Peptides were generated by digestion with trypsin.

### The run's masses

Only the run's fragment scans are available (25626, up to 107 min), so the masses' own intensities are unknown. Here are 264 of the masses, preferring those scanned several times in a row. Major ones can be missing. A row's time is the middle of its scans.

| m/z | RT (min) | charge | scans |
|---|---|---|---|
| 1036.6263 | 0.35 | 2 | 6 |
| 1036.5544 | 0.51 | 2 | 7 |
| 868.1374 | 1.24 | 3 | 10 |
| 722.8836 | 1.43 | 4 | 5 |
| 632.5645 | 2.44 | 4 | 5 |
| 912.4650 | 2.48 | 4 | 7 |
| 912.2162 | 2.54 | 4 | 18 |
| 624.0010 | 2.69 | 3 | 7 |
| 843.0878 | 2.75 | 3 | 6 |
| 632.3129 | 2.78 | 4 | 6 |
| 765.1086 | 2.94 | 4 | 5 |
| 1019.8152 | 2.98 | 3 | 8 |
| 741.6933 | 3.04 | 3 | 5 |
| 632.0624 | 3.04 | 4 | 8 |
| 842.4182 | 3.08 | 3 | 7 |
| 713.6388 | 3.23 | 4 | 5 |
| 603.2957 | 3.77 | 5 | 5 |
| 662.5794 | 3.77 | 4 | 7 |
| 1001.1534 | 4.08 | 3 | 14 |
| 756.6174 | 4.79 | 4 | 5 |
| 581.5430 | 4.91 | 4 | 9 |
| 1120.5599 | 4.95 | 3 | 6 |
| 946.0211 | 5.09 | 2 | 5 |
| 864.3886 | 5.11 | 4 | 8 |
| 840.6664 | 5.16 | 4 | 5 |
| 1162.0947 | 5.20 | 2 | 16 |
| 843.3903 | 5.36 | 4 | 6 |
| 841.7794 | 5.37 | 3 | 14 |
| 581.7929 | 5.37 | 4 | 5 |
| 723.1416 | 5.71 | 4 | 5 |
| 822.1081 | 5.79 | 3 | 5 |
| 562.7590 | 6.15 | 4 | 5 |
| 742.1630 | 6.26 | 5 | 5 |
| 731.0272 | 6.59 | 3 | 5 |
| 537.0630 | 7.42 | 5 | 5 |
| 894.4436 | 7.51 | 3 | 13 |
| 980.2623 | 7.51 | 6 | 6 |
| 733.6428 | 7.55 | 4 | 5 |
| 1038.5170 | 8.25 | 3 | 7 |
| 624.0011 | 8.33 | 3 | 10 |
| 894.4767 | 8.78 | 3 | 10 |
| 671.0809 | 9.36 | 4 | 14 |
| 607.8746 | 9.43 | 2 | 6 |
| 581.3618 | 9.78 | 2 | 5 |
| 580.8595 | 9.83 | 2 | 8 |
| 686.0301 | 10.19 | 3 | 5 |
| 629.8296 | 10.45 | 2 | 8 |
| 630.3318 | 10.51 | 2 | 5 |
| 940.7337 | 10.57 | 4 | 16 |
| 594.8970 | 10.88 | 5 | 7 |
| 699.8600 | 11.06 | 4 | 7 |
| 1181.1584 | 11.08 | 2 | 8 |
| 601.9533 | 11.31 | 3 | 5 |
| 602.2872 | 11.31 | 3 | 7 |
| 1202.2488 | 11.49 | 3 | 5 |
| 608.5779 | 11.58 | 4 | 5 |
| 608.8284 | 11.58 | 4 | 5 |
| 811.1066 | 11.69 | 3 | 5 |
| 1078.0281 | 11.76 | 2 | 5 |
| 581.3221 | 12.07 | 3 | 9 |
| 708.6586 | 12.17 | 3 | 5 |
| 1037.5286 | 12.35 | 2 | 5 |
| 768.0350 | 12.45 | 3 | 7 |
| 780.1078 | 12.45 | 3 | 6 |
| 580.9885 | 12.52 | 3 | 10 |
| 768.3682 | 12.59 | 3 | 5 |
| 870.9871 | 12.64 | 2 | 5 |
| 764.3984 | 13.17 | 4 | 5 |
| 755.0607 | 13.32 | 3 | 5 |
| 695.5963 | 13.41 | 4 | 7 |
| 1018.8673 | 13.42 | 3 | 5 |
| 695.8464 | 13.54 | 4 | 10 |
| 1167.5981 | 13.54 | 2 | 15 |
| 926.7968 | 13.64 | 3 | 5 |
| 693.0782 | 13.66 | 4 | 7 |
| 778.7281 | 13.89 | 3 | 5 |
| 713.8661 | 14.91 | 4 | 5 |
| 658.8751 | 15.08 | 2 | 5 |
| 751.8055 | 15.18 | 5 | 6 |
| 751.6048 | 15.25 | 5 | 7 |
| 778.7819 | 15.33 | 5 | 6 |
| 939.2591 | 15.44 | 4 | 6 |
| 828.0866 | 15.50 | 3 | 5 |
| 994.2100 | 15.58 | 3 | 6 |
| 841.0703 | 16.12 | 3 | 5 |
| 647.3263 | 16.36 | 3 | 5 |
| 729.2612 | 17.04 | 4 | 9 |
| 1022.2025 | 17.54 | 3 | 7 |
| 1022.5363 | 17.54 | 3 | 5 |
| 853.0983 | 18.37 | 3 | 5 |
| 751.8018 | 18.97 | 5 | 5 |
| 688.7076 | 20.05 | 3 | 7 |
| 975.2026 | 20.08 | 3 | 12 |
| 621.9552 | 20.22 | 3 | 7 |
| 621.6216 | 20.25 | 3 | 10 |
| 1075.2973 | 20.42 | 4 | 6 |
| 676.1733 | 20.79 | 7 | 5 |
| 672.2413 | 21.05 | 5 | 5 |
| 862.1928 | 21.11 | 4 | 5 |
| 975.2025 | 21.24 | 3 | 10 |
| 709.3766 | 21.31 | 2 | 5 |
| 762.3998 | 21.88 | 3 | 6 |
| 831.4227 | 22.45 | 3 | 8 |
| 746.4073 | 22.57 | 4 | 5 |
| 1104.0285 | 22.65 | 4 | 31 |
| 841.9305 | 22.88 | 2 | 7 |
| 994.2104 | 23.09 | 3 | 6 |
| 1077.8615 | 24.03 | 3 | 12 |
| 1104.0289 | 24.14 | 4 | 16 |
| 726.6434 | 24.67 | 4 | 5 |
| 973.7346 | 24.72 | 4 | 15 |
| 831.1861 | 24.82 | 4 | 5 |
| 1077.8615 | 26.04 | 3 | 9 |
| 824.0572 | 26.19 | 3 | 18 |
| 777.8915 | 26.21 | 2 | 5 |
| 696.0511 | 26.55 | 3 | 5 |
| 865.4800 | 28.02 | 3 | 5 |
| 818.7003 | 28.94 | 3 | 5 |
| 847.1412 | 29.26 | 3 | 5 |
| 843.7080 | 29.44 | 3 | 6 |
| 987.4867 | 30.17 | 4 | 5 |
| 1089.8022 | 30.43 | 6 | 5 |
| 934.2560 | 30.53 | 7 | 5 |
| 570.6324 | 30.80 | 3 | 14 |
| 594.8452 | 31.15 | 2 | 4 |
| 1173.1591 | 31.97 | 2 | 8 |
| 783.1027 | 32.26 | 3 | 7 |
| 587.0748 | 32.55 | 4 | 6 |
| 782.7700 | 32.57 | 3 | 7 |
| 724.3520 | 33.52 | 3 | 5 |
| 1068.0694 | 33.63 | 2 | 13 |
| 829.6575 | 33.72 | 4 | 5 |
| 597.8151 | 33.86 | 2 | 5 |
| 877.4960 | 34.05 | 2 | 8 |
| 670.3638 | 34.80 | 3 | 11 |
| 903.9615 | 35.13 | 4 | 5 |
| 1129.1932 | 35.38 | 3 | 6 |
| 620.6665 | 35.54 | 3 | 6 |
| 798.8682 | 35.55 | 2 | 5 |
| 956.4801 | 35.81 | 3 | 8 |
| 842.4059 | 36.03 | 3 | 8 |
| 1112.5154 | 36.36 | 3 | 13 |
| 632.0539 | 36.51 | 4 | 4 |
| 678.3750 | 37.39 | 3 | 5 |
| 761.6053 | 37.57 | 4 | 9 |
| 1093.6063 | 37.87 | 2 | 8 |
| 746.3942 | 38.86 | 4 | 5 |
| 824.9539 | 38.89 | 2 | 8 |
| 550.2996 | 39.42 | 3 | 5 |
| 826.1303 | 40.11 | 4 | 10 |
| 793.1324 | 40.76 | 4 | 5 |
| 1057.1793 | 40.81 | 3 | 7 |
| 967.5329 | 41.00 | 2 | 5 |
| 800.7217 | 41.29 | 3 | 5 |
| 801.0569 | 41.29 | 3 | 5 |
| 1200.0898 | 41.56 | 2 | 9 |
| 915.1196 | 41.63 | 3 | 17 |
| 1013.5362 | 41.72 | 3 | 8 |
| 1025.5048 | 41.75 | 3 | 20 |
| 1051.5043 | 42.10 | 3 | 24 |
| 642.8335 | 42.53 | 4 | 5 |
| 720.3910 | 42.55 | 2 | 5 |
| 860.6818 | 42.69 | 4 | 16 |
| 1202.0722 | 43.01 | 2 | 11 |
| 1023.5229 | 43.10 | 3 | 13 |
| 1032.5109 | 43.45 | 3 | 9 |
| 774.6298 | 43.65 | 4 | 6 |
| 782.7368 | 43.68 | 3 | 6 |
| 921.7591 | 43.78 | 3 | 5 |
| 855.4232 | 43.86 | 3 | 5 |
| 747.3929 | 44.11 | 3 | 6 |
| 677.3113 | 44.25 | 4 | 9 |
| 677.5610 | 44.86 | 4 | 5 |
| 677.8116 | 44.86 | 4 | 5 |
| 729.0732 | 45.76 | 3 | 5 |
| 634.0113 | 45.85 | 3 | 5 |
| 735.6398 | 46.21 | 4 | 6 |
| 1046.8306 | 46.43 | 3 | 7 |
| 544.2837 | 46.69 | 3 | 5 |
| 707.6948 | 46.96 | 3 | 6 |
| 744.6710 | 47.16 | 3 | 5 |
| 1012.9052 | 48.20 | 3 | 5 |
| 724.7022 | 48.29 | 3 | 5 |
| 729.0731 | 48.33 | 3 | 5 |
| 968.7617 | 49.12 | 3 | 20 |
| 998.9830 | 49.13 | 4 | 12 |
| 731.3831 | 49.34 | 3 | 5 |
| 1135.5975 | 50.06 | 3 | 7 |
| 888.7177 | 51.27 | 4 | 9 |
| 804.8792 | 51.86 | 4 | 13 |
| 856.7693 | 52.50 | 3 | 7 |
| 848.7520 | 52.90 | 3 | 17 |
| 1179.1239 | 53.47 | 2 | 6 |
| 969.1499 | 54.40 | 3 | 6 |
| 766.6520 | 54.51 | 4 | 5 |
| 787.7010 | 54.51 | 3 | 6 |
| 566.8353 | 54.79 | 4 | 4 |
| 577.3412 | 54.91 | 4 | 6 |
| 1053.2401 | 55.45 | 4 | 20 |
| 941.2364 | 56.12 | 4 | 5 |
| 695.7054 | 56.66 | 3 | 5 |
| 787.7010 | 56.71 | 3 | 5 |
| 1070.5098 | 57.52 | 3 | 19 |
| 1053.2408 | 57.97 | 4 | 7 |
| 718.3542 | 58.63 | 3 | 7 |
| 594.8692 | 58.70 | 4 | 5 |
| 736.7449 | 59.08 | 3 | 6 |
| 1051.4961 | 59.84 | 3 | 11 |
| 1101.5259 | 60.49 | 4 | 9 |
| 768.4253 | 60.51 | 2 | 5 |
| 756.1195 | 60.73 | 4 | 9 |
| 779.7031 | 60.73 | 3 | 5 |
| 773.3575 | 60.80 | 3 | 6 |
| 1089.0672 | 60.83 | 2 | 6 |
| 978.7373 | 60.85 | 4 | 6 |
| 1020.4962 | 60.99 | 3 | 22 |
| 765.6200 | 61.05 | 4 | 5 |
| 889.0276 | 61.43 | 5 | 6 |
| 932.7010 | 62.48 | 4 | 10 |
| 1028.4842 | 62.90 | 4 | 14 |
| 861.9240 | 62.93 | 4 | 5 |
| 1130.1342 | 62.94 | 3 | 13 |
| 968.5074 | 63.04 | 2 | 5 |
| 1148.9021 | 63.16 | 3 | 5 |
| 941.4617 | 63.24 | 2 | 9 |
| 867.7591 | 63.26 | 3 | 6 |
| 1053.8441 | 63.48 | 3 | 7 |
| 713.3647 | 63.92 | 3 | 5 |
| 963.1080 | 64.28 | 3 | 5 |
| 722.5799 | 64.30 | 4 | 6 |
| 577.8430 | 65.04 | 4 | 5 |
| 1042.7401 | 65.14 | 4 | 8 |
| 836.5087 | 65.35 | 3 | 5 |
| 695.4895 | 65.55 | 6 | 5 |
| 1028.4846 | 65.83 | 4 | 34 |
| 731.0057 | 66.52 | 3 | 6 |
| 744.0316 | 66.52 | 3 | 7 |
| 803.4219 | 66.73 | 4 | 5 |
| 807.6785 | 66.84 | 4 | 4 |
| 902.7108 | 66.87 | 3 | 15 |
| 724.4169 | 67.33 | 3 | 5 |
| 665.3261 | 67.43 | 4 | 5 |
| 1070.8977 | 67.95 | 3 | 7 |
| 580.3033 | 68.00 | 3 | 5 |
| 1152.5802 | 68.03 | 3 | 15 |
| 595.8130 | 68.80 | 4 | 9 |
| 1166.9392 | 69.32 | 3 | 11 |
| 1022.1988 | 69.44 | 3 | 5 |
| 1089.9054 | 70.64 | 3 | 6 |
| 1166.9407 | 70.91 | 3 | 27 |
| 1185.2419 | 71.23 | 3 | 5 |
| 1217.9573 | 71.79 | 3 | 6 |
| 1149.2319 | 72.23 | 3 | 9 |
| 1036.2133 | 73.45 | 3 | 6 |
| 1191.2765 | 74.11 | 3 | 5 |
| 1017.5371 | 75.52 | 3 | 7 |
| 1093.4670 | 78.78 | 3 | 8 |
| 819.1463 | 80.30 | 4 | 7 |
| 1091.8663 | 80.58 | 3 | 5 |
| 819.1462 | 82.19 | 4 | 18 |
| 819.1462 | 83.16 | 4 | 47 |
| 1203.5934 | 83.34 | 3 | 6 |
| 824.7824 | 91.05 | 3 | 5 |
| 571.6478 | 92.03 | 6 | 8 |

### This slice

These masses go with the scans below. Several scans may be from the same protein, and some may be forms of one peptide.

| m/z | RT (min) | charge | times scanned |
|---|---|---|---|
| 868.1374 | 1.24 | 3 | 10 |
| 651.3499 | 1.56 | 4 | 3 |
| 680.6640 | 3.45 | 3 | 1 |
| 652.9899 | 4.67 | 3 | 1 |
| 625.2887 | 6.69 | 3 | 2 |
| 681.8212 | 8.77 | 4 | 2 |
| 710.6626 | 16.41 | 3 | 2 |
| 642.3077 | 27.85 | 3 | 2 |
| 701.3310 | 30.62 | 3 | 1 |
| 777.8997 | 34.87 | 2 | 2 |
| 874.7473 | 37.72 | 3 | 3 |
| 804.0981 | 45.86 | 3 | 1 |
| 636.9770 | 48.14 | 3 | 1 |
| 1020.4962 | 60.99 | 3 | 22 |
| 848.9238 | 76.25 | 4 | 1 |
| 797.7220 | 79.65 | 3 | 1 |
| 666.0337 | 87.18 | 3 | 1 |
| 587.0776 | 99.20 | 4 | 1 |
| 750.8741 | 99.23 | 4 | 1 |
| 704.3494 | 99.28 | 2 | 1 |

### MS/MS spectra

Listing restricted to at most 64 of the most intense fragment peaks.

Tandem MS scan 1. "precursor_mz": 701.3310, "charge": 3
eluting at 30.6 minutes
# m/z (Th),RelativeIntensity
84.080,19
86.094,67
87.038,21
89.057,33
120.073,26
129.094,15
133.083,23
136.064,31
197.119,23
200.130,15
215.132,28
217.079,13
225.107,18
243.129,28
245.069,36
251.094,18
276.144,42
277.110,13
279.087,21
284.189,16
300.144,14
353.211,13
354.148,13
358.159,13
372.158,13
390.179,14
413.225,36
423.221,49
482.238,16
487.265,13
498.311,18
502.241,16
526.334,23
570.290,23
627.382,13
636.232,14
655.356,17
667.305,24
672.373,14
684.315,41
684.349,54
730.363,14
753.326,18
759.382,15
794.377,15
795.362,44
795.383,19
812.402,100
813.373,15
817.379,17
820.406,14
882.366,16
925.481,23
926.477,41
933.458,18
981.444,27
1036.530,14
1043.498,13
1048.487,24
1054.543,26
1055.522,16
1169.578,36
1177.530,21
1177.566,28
Suggested sequence: LGIEIEDYDELQNFFEK
How sure: 0.90
Fragment assignments: y3 423.221, y4 570.290, y6 812.402, y7 925.481, b6 655.356, b8 933.458, b9 1048.487, b10 1177.530, y5-NH3 667.305, y6-H2O 794.377, y6-NH3 795.362, y8-H2O 1036.530, internal-QNF 390.179, Imm-K-NH3 84.080, Imm-L/I 86.094

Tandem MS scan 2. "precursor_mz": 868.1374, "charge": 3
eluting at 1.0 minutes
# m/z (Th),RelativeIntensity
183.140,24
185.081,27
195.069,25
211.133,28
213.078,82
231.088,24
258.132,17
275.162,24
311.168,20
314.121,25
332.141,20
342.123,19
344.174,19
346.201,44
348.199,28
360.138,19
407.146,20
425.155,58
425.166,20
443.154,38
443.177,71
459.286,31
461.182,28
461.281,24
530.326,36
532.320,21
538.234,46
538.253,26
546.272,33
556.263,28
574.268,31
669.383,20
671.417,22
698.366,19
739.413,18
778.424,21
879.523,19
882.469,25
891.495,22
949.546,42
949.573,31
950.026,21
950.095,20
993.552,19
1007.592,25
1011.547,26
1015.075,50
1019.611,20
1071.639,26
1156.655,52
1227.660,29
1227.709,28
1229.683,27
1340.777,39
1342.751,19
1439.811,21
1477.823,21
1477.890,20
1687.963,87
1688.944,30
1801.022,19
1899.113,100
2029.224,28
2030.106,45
Suggested sequence: ETETLMPLPIHLAHQLTFALAQK
How sure: 0.99
Fragment assignments: y3 346.201, y4 459.286, y5 530.326, y10 1156.655, y11 1227.660, y12 1340.777, y13 1477.823, y13++ 739.413, y15 1687.963, y16 1801.022, y17++ 949.546, y18++ 1015.075, b3 360.138, b4 461.182, b5 574.268, b3-H2O 342.123, b4-H2O 443.177, b5-H2O 556.263, a3 332.141, a5 546.272, internal-PIH 348.199, internal-LPIH 461.281, internal-PIHLA 532.320, internal-PIHLAH 669.383, internal-PLPIHL 671.417

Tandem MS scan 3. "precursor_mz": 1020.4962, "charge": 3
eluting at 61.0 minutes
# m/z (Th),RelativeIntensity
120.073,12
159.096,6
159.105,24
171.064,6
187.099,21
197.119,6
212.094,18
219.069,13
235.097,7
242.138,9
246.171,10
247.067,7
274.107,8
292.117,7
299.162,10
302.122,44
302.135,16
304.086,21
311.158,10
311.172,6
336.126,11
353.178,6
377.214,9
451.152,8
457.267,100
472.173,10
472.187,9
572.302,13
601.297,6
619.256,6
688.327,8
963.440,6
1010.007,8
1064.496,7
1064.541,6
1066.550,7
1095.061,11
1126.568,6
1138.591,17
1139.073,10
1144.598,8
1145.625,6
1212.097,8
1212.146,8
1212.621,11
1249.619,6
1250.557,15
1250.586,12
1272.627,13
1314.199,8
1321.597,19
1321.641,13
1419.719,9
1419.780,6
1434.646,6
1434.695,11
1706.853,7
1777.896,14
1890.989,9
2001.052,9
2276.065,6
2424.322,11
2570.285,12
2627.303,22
Suggested sequence: SVDMGFFSGIQLAGETFQSTLRDDPNVK
How sure: 0.99
Fragment assignments: y5 572.302, y10 1144.598, y12 1419.719, y15 1706.853, y16 1777.896, y18++ 1010.007, y19++ 1066.550, y20++ 1095.061, y21++ 1138.591, y22++ 1212.097, y23 2570.285, y24 2627.303, b3 302.135, y10-H2O 1126.568, b5-H2O 472.187, b6-H2O 619.256, internal-PNV 311.172

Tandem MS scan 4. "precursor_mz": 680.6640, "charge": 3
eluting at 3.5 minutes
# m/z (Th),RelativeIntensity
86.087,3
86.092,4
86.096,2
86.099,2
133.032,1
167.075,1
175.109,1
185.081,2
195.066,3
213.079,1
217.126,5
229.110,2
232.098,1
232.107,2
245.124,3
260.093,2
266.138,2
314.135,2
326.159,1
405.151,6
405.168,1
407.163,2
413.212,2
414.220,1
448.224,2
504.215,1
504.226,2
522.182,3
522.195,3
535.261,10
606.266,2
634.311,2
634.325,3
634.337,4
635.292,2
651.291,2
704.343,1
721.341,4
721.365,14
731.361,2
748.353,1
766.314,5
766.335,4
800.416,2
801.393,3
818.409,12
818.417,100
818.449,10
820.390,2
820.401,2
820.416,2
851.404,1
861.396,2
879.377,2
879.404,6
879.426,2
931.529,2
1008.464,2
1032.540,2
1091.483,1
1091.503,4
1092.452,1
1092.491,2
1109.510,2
Suggested sequence: no peptide assigned

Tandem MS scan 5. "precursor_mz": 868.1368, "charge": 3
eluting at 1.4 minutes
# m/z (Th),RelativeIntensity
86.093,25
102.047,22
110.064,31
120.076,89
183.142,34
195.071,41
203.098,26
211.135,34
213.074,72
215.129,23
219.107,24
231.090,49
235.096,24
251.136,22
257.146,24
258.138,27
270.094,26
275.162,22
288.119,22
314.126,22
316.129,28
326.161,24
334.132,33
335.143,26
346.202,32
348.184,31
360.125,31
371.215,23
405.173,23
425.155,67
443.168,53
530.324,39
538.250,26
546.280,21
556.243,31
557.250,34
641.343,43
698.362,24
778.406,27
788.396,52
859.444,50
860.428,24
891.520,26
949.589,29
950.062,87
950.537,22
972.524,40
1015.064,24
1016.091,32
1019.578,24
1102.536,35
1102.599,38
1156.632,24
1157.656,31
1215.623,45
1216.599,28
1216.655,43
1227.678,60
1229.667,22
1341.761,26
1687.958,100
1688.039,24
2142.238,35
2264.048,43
The same precursor as scan 2 and at about the same time. Recurring here: that scan's y3, y5, y10, y11, y15 and y18++.
Suggested sequence: ETETLMPLPIHLAHQLTFALAQK
How sure: 0.90
Fragment assignments: y3 346.202, y5 530.324, y8 891.520, y9 1019.578, y10 1156.632, y11 1227.678, y15 1687.958, y18++ 1015.064, y19 2142.238, y2-NH3 258.138, b4-H2O 443.168, a2 203.098, Imm-L/I 86.093

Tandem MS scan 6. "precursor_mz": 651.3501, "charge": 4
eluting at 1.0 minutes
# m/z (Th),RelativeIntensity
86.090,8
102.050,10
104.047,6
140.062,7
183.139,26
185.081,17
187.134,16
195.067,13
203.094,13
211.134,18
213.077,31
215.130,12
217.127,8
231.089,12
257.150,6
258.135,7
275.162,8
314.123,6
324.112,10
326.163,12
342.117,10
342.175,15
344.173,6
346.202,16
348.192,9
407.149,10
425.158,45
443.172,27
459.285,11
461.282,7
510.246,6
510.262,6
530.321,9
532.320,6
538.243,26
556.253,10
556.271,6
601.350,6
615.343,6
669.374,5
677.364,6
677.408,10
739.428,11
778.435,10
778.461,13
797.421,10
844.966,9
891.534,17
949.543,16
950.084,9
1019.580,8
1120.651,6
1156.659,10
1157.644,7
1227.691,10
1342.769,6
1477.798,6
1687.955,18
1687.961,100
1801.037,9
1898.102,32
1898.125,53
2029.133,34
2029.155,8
The same neutral mass as scan 5, in a different charge state and at about the same time. Shared peaks include that scan's y3, y5, y8, y9, y11 and y15.
Suggested sequence: ETETLMPLPIHLAHQLTFALAQK
How sure: 0.99
Fragment assignments: y3 346.202, y4 459.285, y5 530.321, y6 677.408, y7 778.435, y8 891.534, y9 1019.580, y10 1156.659, y11 1227.691, y13 1477.798, y13++ 739.428, y15 1687.961, y16 1801.037, y17 1898.102, y17++ 949.543, y18 2029.133, y5-NH3++ 257.150, b4-H2O 443.172, b5-H2O 556.253, internal-LPIH 461.282, internal-PIHLA 532.320

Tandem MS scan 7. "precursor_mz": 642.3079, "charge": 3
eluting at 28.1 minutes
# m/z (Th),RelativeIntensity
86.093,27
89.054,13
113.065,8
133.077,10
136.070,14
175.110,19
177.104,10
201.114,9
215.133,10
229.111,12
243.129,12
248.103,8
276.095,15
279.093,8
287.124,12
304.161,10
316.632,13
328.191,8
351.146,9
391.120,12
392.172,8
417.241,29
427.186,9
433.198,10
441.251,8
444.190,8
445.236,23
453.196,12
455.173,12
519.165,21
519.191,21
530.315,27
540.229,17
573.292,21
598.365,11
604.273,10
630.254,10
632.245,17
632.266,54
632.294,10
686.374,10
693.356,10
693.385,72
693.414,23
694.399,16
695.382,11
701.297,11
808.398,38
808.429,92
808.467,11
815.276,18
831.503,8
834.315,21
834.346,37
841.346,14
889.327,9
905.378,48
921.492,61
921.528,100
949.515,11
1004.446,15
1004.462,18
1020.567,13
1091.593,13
Suggested sequence: (cam)-M(ox)ADQISDAVLDYIIER
How sure: 0.70
Alternative assignments: something else, probability 0.30
Fragment assignments: y2 304.161, y3 417.241, y5 693.385, y6 808.429, y7 921.492, y8 1020.567, y9 1091.593, b2 276.095, b3 391.120, b4 519.191, b5 632.266, b7 834.315, b8 905.378, b9 1004.446, b6-H2O 701.297, a2 248.103, a5 604.273, Imm-L/I 86.093

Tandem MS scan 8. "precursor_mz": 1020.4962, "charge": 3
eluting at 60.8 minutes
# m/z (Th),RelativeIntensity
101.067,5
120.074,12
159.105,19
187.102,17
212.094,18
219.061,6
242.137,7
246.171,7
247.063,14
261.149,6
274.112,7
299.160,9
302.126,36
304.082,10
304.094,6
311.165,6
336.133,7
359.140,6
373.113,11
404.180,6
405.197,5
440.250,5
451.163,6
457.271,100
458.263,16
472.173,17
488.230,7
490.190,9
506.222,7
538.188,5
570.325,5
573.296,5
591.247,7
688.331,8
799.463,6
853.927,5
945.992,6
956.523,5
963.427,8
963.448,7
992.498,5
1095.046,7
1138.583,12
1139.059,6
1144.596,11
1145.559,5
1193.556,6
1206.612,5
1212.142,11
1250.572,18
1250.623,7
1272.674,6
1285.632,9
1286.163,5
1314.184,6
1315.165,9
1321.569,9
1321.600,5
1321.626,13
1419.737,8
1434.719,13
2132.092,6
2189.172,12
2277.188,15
The same precursor as scan 3 and at about the same time. Recurring here: scan 3's y10, y12, y20++ and y21++.
Suggested sequence: SVDMGFFSGIQLAGETFQSTLRDDPNVK
How sure: 0.90
Fragment assignments: y4 457.271, y8 956.523, y10 1144.596, y11 1272.674, y12 1419.737, y15++ 853.927, y17++ 945.992, y19 2132.092, y20++ 1095.046, y21++ 1138.583, y23++ 1285.632, y24++ 1314.184, b5 490.190, y4-NH3 440.250, internal-DMGF 451.163, internal-ETFQ 506.222

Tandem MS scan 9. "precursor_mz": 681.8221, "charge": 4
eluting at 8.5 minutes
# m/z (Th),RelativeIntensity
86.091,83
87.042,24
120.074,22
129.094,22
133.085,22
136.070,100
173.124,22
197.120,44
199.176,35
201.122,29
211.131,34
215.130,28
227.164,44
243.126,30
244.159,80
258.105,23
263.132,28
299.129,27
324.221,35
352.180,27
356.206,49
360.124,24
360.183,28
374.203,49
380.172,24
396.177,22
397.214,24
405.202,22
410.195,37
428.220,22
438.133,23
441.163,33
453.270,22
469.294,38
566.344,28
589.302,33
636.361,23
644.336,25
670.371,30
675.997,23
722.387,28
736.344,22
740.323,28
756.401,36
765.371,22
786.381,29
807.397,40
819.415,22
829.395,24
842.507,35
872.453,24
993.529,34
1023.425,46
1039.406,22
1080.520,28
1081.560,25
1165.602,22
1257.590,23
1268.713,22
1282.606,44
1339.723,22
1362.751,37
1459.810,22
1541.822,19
Suggested sequence: ILELPIYYNC(cam)YSDFFNQHYPK
How sure: 0.90
Fragment assignments: y6 786.381, y8 1080.520, y10 1282.606, y15++ 1023.425, b4 469.294, b5 566.344, b7 842.507, a2 199.176

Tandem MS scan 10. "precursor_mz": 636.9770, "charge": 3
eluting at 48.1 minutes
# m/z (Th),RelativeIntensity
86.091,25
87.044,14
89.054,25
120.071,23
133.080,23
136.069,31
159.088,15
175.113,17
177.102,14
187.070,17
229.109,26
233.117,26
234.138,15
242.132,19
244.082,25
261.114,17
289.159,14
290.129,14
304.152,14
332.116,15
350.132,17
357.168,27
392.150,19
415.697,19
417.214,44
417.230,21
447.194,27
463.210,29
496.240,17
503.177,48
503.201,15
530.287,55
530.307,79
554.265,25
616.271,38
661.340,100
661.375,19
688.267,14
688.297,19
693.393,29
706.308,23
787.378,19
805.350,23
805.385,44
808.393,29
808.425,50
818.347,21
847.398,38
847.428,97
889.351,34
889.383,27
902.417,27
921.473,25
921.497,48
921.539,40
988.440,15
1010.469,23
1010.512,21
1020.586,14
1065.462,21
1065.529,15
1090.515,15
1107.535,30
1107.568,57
Suggested sequence: (cam)-MADQISDAVLDYIIER
How sure: 0.25
Alternative assignments: MAD(cam)QISDAVLDYIIER, probability 0.05; something else, probability 0.70
Too few site-determining ions to place the modification firmly.
Fragment assignments for the first candidate: y5 693.393, y6 808.425, y7 921.497, y8 1020.586, b4 503.201, b5 616.271, b7 818.347, b8 889.383, b9 988.440

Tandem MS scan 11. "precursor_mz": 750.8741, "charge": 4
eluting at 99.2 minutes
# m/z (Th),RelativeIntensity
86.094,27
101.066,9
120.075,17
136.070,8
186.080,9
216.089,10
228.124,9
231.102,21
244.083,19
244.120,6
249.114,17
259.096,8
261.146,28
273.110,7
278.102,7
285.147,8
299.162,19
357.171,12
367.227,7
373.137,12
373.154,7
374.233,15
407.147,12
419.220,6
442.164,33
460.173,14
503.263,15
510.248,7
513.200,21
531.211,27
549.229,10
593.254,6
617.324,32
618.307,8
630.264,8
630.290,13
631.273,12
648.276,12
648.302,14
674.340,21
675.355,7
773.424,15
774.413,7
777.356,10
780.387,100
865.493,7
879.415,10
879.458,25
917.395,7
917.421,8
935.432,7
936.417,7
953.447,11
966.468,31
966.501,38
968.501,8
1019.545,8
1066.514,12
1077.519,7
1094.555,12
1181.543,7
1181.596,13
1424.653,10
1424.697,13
Suggested sequence: EFNSAVFTGLVQGIIDQSQSVYNELNK
How sure: 0.90
Fragment assignments: y3 374.233, y5 617.324, y6 780.387, y7 879.458, y8 966.501, y9 1094.555, y10 1181.596, y12 1424.653, b5 549.229, b6 648.302, b9 953.447, b10 1066.514, y9-NH3 1077.519, b3-H2O 373.154, b5-H2O 531.211, b6-H2O 630.290, b6-NH3 631.273, b7-H2O 777.356, b9-H2O 935.432, b9-NH3 936.417, Imm-L/I 86.094

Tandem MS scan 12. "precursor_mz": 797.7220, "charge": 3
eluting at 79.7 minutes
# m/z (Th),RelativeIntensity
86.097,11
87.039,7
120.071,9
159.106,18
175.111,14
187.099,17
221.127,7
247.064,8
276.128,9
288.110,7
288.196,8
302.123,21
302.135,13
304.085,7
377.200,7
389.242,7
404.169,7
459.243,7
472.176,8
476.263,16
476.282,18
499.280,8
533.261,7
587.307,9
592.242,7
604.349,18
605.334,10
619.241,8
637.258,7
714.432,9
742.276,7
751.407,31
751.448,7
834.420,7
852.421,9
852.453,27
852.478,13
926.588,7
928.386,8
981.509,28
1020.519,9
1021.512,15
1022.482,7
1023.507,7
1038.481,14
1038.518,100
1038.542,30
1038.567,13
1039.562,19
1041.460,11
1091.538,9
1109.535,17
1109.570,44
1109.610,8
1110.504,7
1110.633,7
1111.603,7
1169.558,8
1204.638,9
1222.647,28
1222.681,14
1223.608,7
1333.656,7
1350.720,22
Relative to scan 3, this peptide measures about 668.32 Da lighter. Shared peaks include scan 3's b3. Moved by the same mass: that scan's y10 to 476.282 (y4 here), y12 to 751.407 (y6 here), y15 to 1038.518 (y9 here), y16 to 1109.570 (y10 here).
Suggested sequence: SVDMGFFSGIQLAGETFQSTLR
How sure: 0.99
Fragment assignments: y4 476.282, y5 604.349, y6 751.407, y7 852.453, y8 981.509, y9 1038.518, y10 1109.570, y11 1222.647, y12 1350.720, b3 302.135, b6 637.258, b9 928.386, b10 1041.460, y5-NH3 587.307, y9-H2O 1020.519, y9-NH3 1021.512, y10-H2O 1091.538, y11-H2O 1204.638, y12-NH3 1333.656, Imm-L/I 86.097

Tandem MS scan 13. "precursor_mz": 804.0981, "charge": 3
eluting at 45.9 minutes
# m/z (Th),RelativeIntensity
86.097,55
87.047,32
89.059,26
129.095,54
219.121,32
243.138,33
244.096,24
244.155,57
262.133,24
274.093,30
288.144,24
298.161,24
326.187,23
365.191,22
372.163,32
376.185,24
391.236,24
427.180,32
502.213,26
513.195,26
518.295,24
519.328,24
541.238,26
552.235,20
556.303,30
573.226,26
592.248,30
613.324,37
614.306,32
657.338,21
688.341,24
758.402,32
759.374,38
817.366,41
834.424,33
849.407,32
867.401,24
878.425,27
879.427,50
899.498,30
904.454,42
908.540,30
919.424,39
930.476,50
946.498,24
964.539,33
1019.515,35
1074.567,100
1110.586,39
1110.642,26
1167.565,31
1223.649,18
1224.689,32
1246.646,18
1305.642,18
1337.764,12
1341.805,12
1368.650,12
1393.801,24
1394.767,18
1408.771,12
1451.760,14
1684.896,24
Suggested sequence: GALNKEQYLGLLSDFLEKFPK
How sure: 0.90
Fragment assignments: y3 391.236, y4 519.328, y7 908.540, y9 1110.586, y10 1223.649, y15++ 899.498, b6 613.324, b8 904.454, b10 1074.567, b17++ 946.498, b6-H2O++ 298.161, internal-DFL 376.185, internal-FLEK 518.295, Imm-L/I 86.097

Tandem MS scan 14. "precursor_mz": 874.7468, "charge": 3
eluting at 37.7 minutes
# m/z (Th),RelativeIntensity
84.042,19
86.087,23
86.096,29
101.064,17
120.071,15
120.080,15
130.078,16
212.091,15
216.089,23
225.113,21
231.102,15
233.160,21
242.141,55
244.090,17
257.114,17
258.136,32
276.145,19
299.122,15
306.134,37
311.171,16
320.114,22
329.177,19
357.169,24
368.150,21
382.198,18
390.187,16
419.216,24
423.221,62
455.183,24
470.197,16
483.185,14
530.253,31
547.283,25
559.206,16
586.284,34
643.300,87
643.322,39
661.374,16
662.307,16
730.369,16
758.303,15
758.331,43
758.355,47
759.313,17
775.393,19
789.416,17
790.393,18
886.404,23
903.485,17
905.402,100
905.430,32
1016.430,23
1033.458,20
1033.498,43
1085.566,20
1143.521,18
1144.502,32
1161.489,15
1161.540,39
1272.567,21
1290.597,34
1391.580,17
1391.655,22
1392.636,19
Suggested sequence: LQSAFLENLSQTEQQFDGYFEK
How sure: 0.90
Fragment assignments: y3 423.221, y4 586.284, y5 643.300, y6 758.331, y7 905.402, y8 1033.458, y11 1391.580, b3 329.177, b5 547.283, b7 789.416, y8-NH3 1016.430, y9-H2O 1143.521, y9-NH3 1144.502, y10-H2O 1272.567, b3-H2O 311.171, b5-NH3 530.253, b10-H2O 1085.566, internal-FDGY 483.185, Imm-L/I 86.096, Imm-F 120.080

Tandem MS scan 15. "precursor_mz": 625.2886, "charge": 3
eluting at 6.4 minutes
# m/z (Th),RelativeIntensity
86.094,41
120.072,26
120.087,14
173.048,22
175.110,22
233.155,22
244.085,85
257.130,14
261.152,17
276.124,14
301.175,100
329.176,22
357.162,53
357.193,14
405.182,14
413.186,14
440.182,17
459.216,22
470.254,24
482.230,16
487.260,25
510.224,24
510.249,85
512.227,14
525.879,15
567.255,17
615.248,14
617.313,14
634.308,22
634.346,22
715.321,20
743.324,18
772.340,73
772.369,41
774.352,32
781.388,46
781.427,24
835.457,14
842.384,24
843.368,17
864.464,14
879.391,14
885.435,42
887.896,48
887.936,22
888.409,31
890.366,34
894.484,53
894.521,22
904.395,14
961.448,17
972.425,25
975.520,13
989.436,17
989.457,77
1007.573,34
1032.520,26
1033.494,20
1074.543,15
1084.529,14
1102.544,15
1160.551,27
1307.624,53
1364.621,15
Suggested sequence: VN(deam)NTHFQFLFDFGMR
How sure: 0.70
Alternative assignments: VNN(deam)THFQFLFDFGMR, probability 0.25
Too few site-determining ions to place the modification firmly.
Fragment assignments for the first candidate: y4 510.249, y6 772.340, y7 885.435, y9 1160.551, y10 1307.624, y14++ 887.896, b5 567.255, b7 842.384, b8 989.457, b9 1102.544, b11 1364.621, y14-NH3++ 879.391, b7-NH3++ 413.186, b8-NH3 972.425, b9-H2O 1084.529, a8 961.448, a9 1074.543, Imm-L/I 86.094

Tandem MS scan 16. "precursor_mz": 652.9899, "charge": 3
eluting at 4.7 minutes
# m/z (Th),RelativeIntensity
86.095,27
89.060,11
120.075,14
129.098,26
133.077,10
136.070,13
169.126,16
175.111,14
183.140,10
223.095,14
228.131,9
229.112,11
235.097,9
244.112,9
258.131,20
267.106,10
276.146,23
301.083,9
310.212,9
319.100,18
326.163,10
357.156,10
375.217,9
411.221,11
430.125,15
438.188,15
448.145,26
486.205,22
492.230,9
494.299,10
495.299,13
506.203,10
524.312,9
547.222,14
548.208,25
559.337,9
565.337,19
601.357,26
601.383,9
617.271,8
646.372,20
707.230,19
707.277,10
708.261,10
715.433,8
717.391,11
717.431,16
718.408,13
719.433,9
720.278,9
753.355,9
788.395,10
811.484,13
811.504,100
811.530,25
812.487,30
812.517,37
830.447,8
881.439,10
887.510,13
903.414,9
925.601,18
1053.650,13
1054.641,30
Suggested sequence: GVSYFDWGASGLASALVEK
How sure: 0.60
Alternative assignments: something else, probability 0.40
Fragment assignments: y3 375.217, y5 559.337, y6 646.372, y9 887.510, y8-H2O 812.487, Imm-L/I 86.095

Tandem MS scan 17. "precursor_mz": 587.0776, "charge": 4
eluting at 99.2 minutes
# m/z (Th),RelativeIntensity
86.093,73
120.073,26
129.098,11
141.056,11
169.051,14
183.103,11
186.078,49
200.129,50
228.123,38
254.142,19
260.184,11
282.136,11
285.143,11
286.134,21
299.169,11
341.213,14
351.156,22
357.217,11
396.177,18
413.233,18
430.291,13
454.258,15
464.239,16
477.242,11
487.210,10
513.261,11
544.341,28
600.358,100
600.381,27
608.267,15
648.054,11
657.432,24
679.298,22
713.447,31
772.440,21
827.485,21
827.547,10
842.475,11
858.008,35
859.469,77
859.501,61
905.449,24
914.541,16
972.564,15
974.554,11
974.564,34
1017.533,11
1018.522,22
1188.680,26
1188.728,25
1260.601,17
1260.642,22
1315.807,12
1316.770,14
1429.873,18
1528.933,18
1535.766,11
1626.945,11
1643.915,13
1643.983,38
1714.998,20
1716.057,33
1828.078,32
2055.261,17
Suggested sequence: IKEEYQNLLELISDLNGILK
How sure: 0.90
Fragment assignments: y5 544.341, y6 657.432, y8 859.501, y9 972.564, b7 905.449, b8 1018.522, b10 1260.642, y8-NH3 842.475

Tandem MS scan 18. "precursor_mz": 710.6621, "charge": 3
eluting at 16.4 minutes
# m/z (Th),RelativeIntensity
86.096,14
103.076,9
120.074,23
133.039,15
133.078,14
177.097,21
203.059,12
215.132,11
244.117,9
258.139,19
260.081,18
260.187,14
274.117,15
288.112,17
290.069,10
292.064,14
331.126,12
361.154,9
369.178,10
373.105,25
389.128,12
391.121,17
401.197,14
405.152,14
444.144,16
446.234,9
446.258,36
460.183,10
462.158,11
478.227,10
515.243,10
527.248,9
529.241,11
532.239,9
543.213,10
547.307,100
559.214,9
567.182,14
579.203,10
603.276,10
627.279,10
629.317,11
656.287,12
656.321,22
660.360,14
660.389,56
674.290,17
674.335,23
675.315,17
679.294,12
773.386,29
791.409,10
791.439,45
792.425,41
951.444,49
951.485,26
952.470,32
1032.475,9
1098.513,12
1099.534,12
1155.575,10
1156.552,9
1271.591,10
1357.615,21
Suggested sequence: VAC(cam)ETLVSN(deam)GFC(cam)MITGELK
How sure: 0.80
Alternative assignments: something else, probability 0.20
Fragment assignments: y4 446.258, y5 547.307, y6 660.389, y7 791.439, y9 1098.513, y10 1155.575, y12 1357.615, b4 460.183, b7 773.386, b10 1032.475, y11-NH3++ 627.279, b5-H2O 543.213, Imm-L/I 86.096

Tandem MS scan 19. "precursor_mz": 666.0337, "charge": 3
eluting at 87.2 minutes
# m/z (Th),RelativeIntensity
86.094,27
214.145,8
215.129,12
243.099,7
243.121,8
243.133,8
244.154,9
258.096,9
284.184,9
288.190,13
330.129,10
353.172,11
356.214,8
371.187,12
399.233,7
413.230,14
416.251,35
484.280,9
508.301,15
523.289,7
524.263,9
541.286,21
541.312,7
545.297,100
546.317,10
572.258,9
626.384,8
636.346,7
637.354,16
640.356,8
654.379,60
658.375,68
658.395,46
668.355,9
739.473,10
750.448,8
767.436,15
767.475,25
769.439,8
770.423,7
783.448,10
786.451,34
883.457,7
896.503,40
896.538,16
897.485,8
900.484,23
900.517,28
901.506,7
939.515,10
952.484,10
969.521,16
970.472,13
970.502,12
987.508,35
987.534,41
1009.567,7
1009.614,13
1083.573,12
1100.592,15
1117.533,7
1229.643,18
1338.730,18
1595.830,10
Suggested sequence: LGLEQLIEISNQLEQLR
How sure: 0.99
Fragment assignments: y4 545.297, y5 658.395, y6 786.451, y7 900.484, y8 987.534, y9 1100.592, y10 1229.643, b6 654.379, b7 767.475, b8 896.503, b12 1338.730, y3-NH3 399.233, y7-NH3 883.457, y8-H2O 969.521, y8-NH3 970.502, y9-NH3 1083.573, y13-H2O++ 783.448, b5-H2O 523.289, b5-NH3 524.263, b6-NH3 637.354, b7-NH3 750.448, a6 626.384, a7 739.473, internal-LE 243.133, internal-LIE 356.214, Imm-L/I 86.094

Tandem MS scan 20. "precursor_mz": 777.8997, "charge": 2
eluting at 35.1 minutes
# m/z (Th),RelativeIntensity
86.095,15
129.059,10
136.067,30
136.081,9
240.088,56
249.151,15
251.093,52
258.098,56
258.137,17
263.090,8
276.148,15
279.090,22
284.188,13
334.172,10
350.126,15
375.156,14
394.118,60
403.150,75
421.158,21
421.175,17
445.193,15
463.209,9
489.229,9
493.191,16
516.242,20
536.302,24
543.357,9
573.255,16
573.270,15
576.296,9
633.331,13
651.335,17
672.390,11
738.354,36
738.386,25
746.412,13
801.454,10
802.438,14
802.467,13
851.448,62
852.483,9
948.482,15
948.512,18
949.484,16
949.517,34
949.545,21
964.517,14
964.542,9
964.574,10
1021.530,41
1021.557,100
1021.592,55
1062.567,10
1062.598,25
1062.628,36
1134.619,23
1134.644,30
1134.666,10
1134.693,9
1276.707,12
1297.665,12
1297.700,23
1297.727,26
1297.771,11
Suggested sequence: EQYLGLLSDFLEK
How sure: 0.99
Fragment assignments: y4 536.302, y5 651.335, y6 738.354, y7 851.448, y8 964.542, y9 1021.557, y10 1134.644, y11 1297.700, b3 421.175, y5-H2O 633.331, b4-H2O 516.242, b5-H2O 573.270, Imm-L/I 86.095

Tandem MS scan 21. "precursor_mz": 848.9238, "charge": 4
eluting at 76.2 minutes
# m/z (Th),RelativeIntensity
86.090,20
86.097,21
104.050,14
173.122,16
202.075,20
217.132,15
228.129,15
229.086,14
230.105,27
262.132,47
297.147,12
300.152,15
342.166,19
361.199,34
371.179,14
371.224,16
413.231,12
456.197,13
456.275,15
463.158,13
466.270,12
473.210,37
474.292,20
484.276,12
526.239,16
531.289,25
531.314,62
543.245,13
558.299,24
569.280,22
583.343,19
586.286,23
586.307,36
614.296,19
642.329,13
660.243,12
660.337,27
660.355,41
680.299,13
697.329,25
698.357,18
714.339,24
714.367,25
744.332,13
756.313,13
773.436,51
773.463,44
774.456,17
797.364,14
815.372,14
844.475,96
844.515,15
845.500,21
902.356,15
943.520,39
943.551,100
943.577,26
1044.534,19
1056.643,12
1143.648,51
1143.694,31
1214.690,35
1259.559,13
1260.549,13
Suggested sequence: LMNNLQSQC(cam)TSNINSITQMASIVALEGLVDK
How sure: 0.90
Fragment assignments: y4 474.292, y5 531.314, y6 660.355, y7 773.436, y8 844.475, y9 943.551, y10 1056.643, y11 1143.648, y12 1214.690, b4 473.210, b5 586.307, b6 714.367, y4-H2O 456.275, b4-NH3 456.197, b5-NH3 569.280, b6-NH3 697.329, b11-H2O 1259.559, b11-NH3 1260.549, internal-C(cam)TSN 463.158, Imm-L/I 86.097, Imm-M 104.050

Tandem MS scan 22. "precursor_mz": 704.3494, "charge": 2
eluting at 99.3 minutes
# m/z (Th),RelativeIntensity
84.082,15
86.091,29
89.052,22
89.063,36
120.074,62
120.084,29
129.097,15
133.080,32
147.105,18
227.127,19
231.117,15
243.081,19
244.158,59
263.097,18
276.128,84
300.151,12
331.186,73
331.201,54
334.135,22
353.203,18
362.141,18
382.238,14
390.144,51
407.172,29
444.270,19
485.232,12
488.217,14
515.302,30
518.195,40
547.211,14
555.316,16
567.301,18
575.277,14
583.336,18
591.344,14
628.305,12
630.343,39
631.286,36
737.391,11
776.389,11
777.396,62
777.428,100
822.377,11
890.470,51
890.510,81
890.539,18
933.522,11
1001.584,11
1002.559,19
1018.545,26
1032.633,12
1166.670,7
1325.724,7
Suggested sequence: C(pyrocam)VFQIFDAISPK
How sure: 0.65
Alternative assignments: something else, probability 0.35
Fragment assignments: y3 331.201, y6 630.343, y7 777.428, y8 890.510, y9 1018.545, b2 243.081, b3 390.144, b5 631.286, Imm-K-NH3 84.082, Imm-F 120.084

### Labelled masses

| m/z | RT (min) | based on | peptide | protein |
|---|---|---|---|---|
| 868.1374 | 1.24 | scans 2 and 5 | ETETLMPLPIHLAHQLTFALAQK | metK |
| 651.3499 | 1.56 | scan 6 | ETETLMPLPIHLAHQLTFALAQK | metK |
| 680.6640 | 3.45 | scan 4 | not assigned | - |
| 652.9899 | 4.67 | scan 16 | GVSYFDWGASGLASALVEK (uncertain) | Aminotransferase class V-fold PLP-dependent enzyme (A0A7K1P104), if the peptide is right |
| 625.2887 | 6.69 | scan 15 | VN(deam)NTHFQFLFDFGMR (site uncertain) | alpA |
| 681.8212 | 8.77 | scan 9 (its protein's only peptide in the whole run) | ILELPIYYNC(cam)YSDFFNQHYPK | Glycosyltransferase family 8 protein (A0A7K1P2F0) (rests on one peptide) |
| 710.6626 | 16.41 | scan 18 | VAC(cam)ETLVSN(deam)GFC(cam)MITGELK (uncertain) | metK, if the peptide is right |
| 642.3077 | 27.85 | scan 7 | (cam)-M(ox)ADQISDAVLDYIIER (uncertain) | metK, if the peptide is right |
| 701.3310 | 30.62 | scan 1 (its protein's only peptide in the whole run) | LGIEIEDYDELQNFFEK | 3-methyladenine DNA glycosylase (A0A2A6Z5J1) (rests on one peptide) |
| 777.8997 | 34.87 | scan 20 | EQYLGLLSDFLEK | 3'-5' exonuclease (A0ABD7CCB3) |
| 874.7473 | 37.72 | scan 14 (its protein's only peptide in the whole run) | LQSAFLENLSQTEQQFDGYFEK | Uncharacterized protein (A0AAD1D9Q2) (rests on one peptide) |
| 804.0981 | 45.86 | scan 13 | GALNKEQYLGLLSDFLEKFPK | 3'-5' exonuclease (A0ABD7CCB3) |
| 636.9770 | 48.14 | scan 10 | (cam)-MADQISDAVLDYIIER (only a guess) | metK, if the peptide is right |
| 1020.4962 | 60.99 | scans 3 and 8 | SVDMGFFSGIQLAGETFQSTLRDDPNVK | alpA |
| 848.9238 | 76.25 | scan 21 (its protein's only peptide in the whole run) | LMNNLQSQC(cam)TSNINSITQMASIVALEGLVDK | Aminotransferase (A0A2A6XFW0) (rests on one peptide) |
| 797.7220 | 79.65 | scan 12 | SVDMGFFSGIQLAGETFQSTLR | alpA |
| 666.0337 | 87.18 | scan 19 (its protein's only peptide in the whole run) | LGLEQLIEISNQLEQLR | Plasmid mobilization relaxosome protein MobC (A0A1Q9G538) (rests on one peptide) |
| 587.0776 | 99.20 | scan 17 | IKEEYQNLLELISDLNGILK | gyrA |
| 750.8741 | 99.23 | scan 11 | EFNSAVFTGLVQGIIDQSQSVYNELNK | a variant or close relative of alpA |
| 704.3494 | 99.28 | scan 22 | C(pyrocam)VFQIFDAISPK (uncertain) | Jhp0562-like glycosyltransferase (A9XTB7), if the peptide is right |

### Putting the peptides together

- Scans 3, 8, 11, 12 and 15: 4 peptides of Adhesin (alpA, A0PAR6) or of its close relatives.
- Scans 13 and 20: 2 peptides of 3'-5' exonuclease (HGK51_03360, A0ABD7CCB3). These scans cover residues 230-250 of its 270 residues.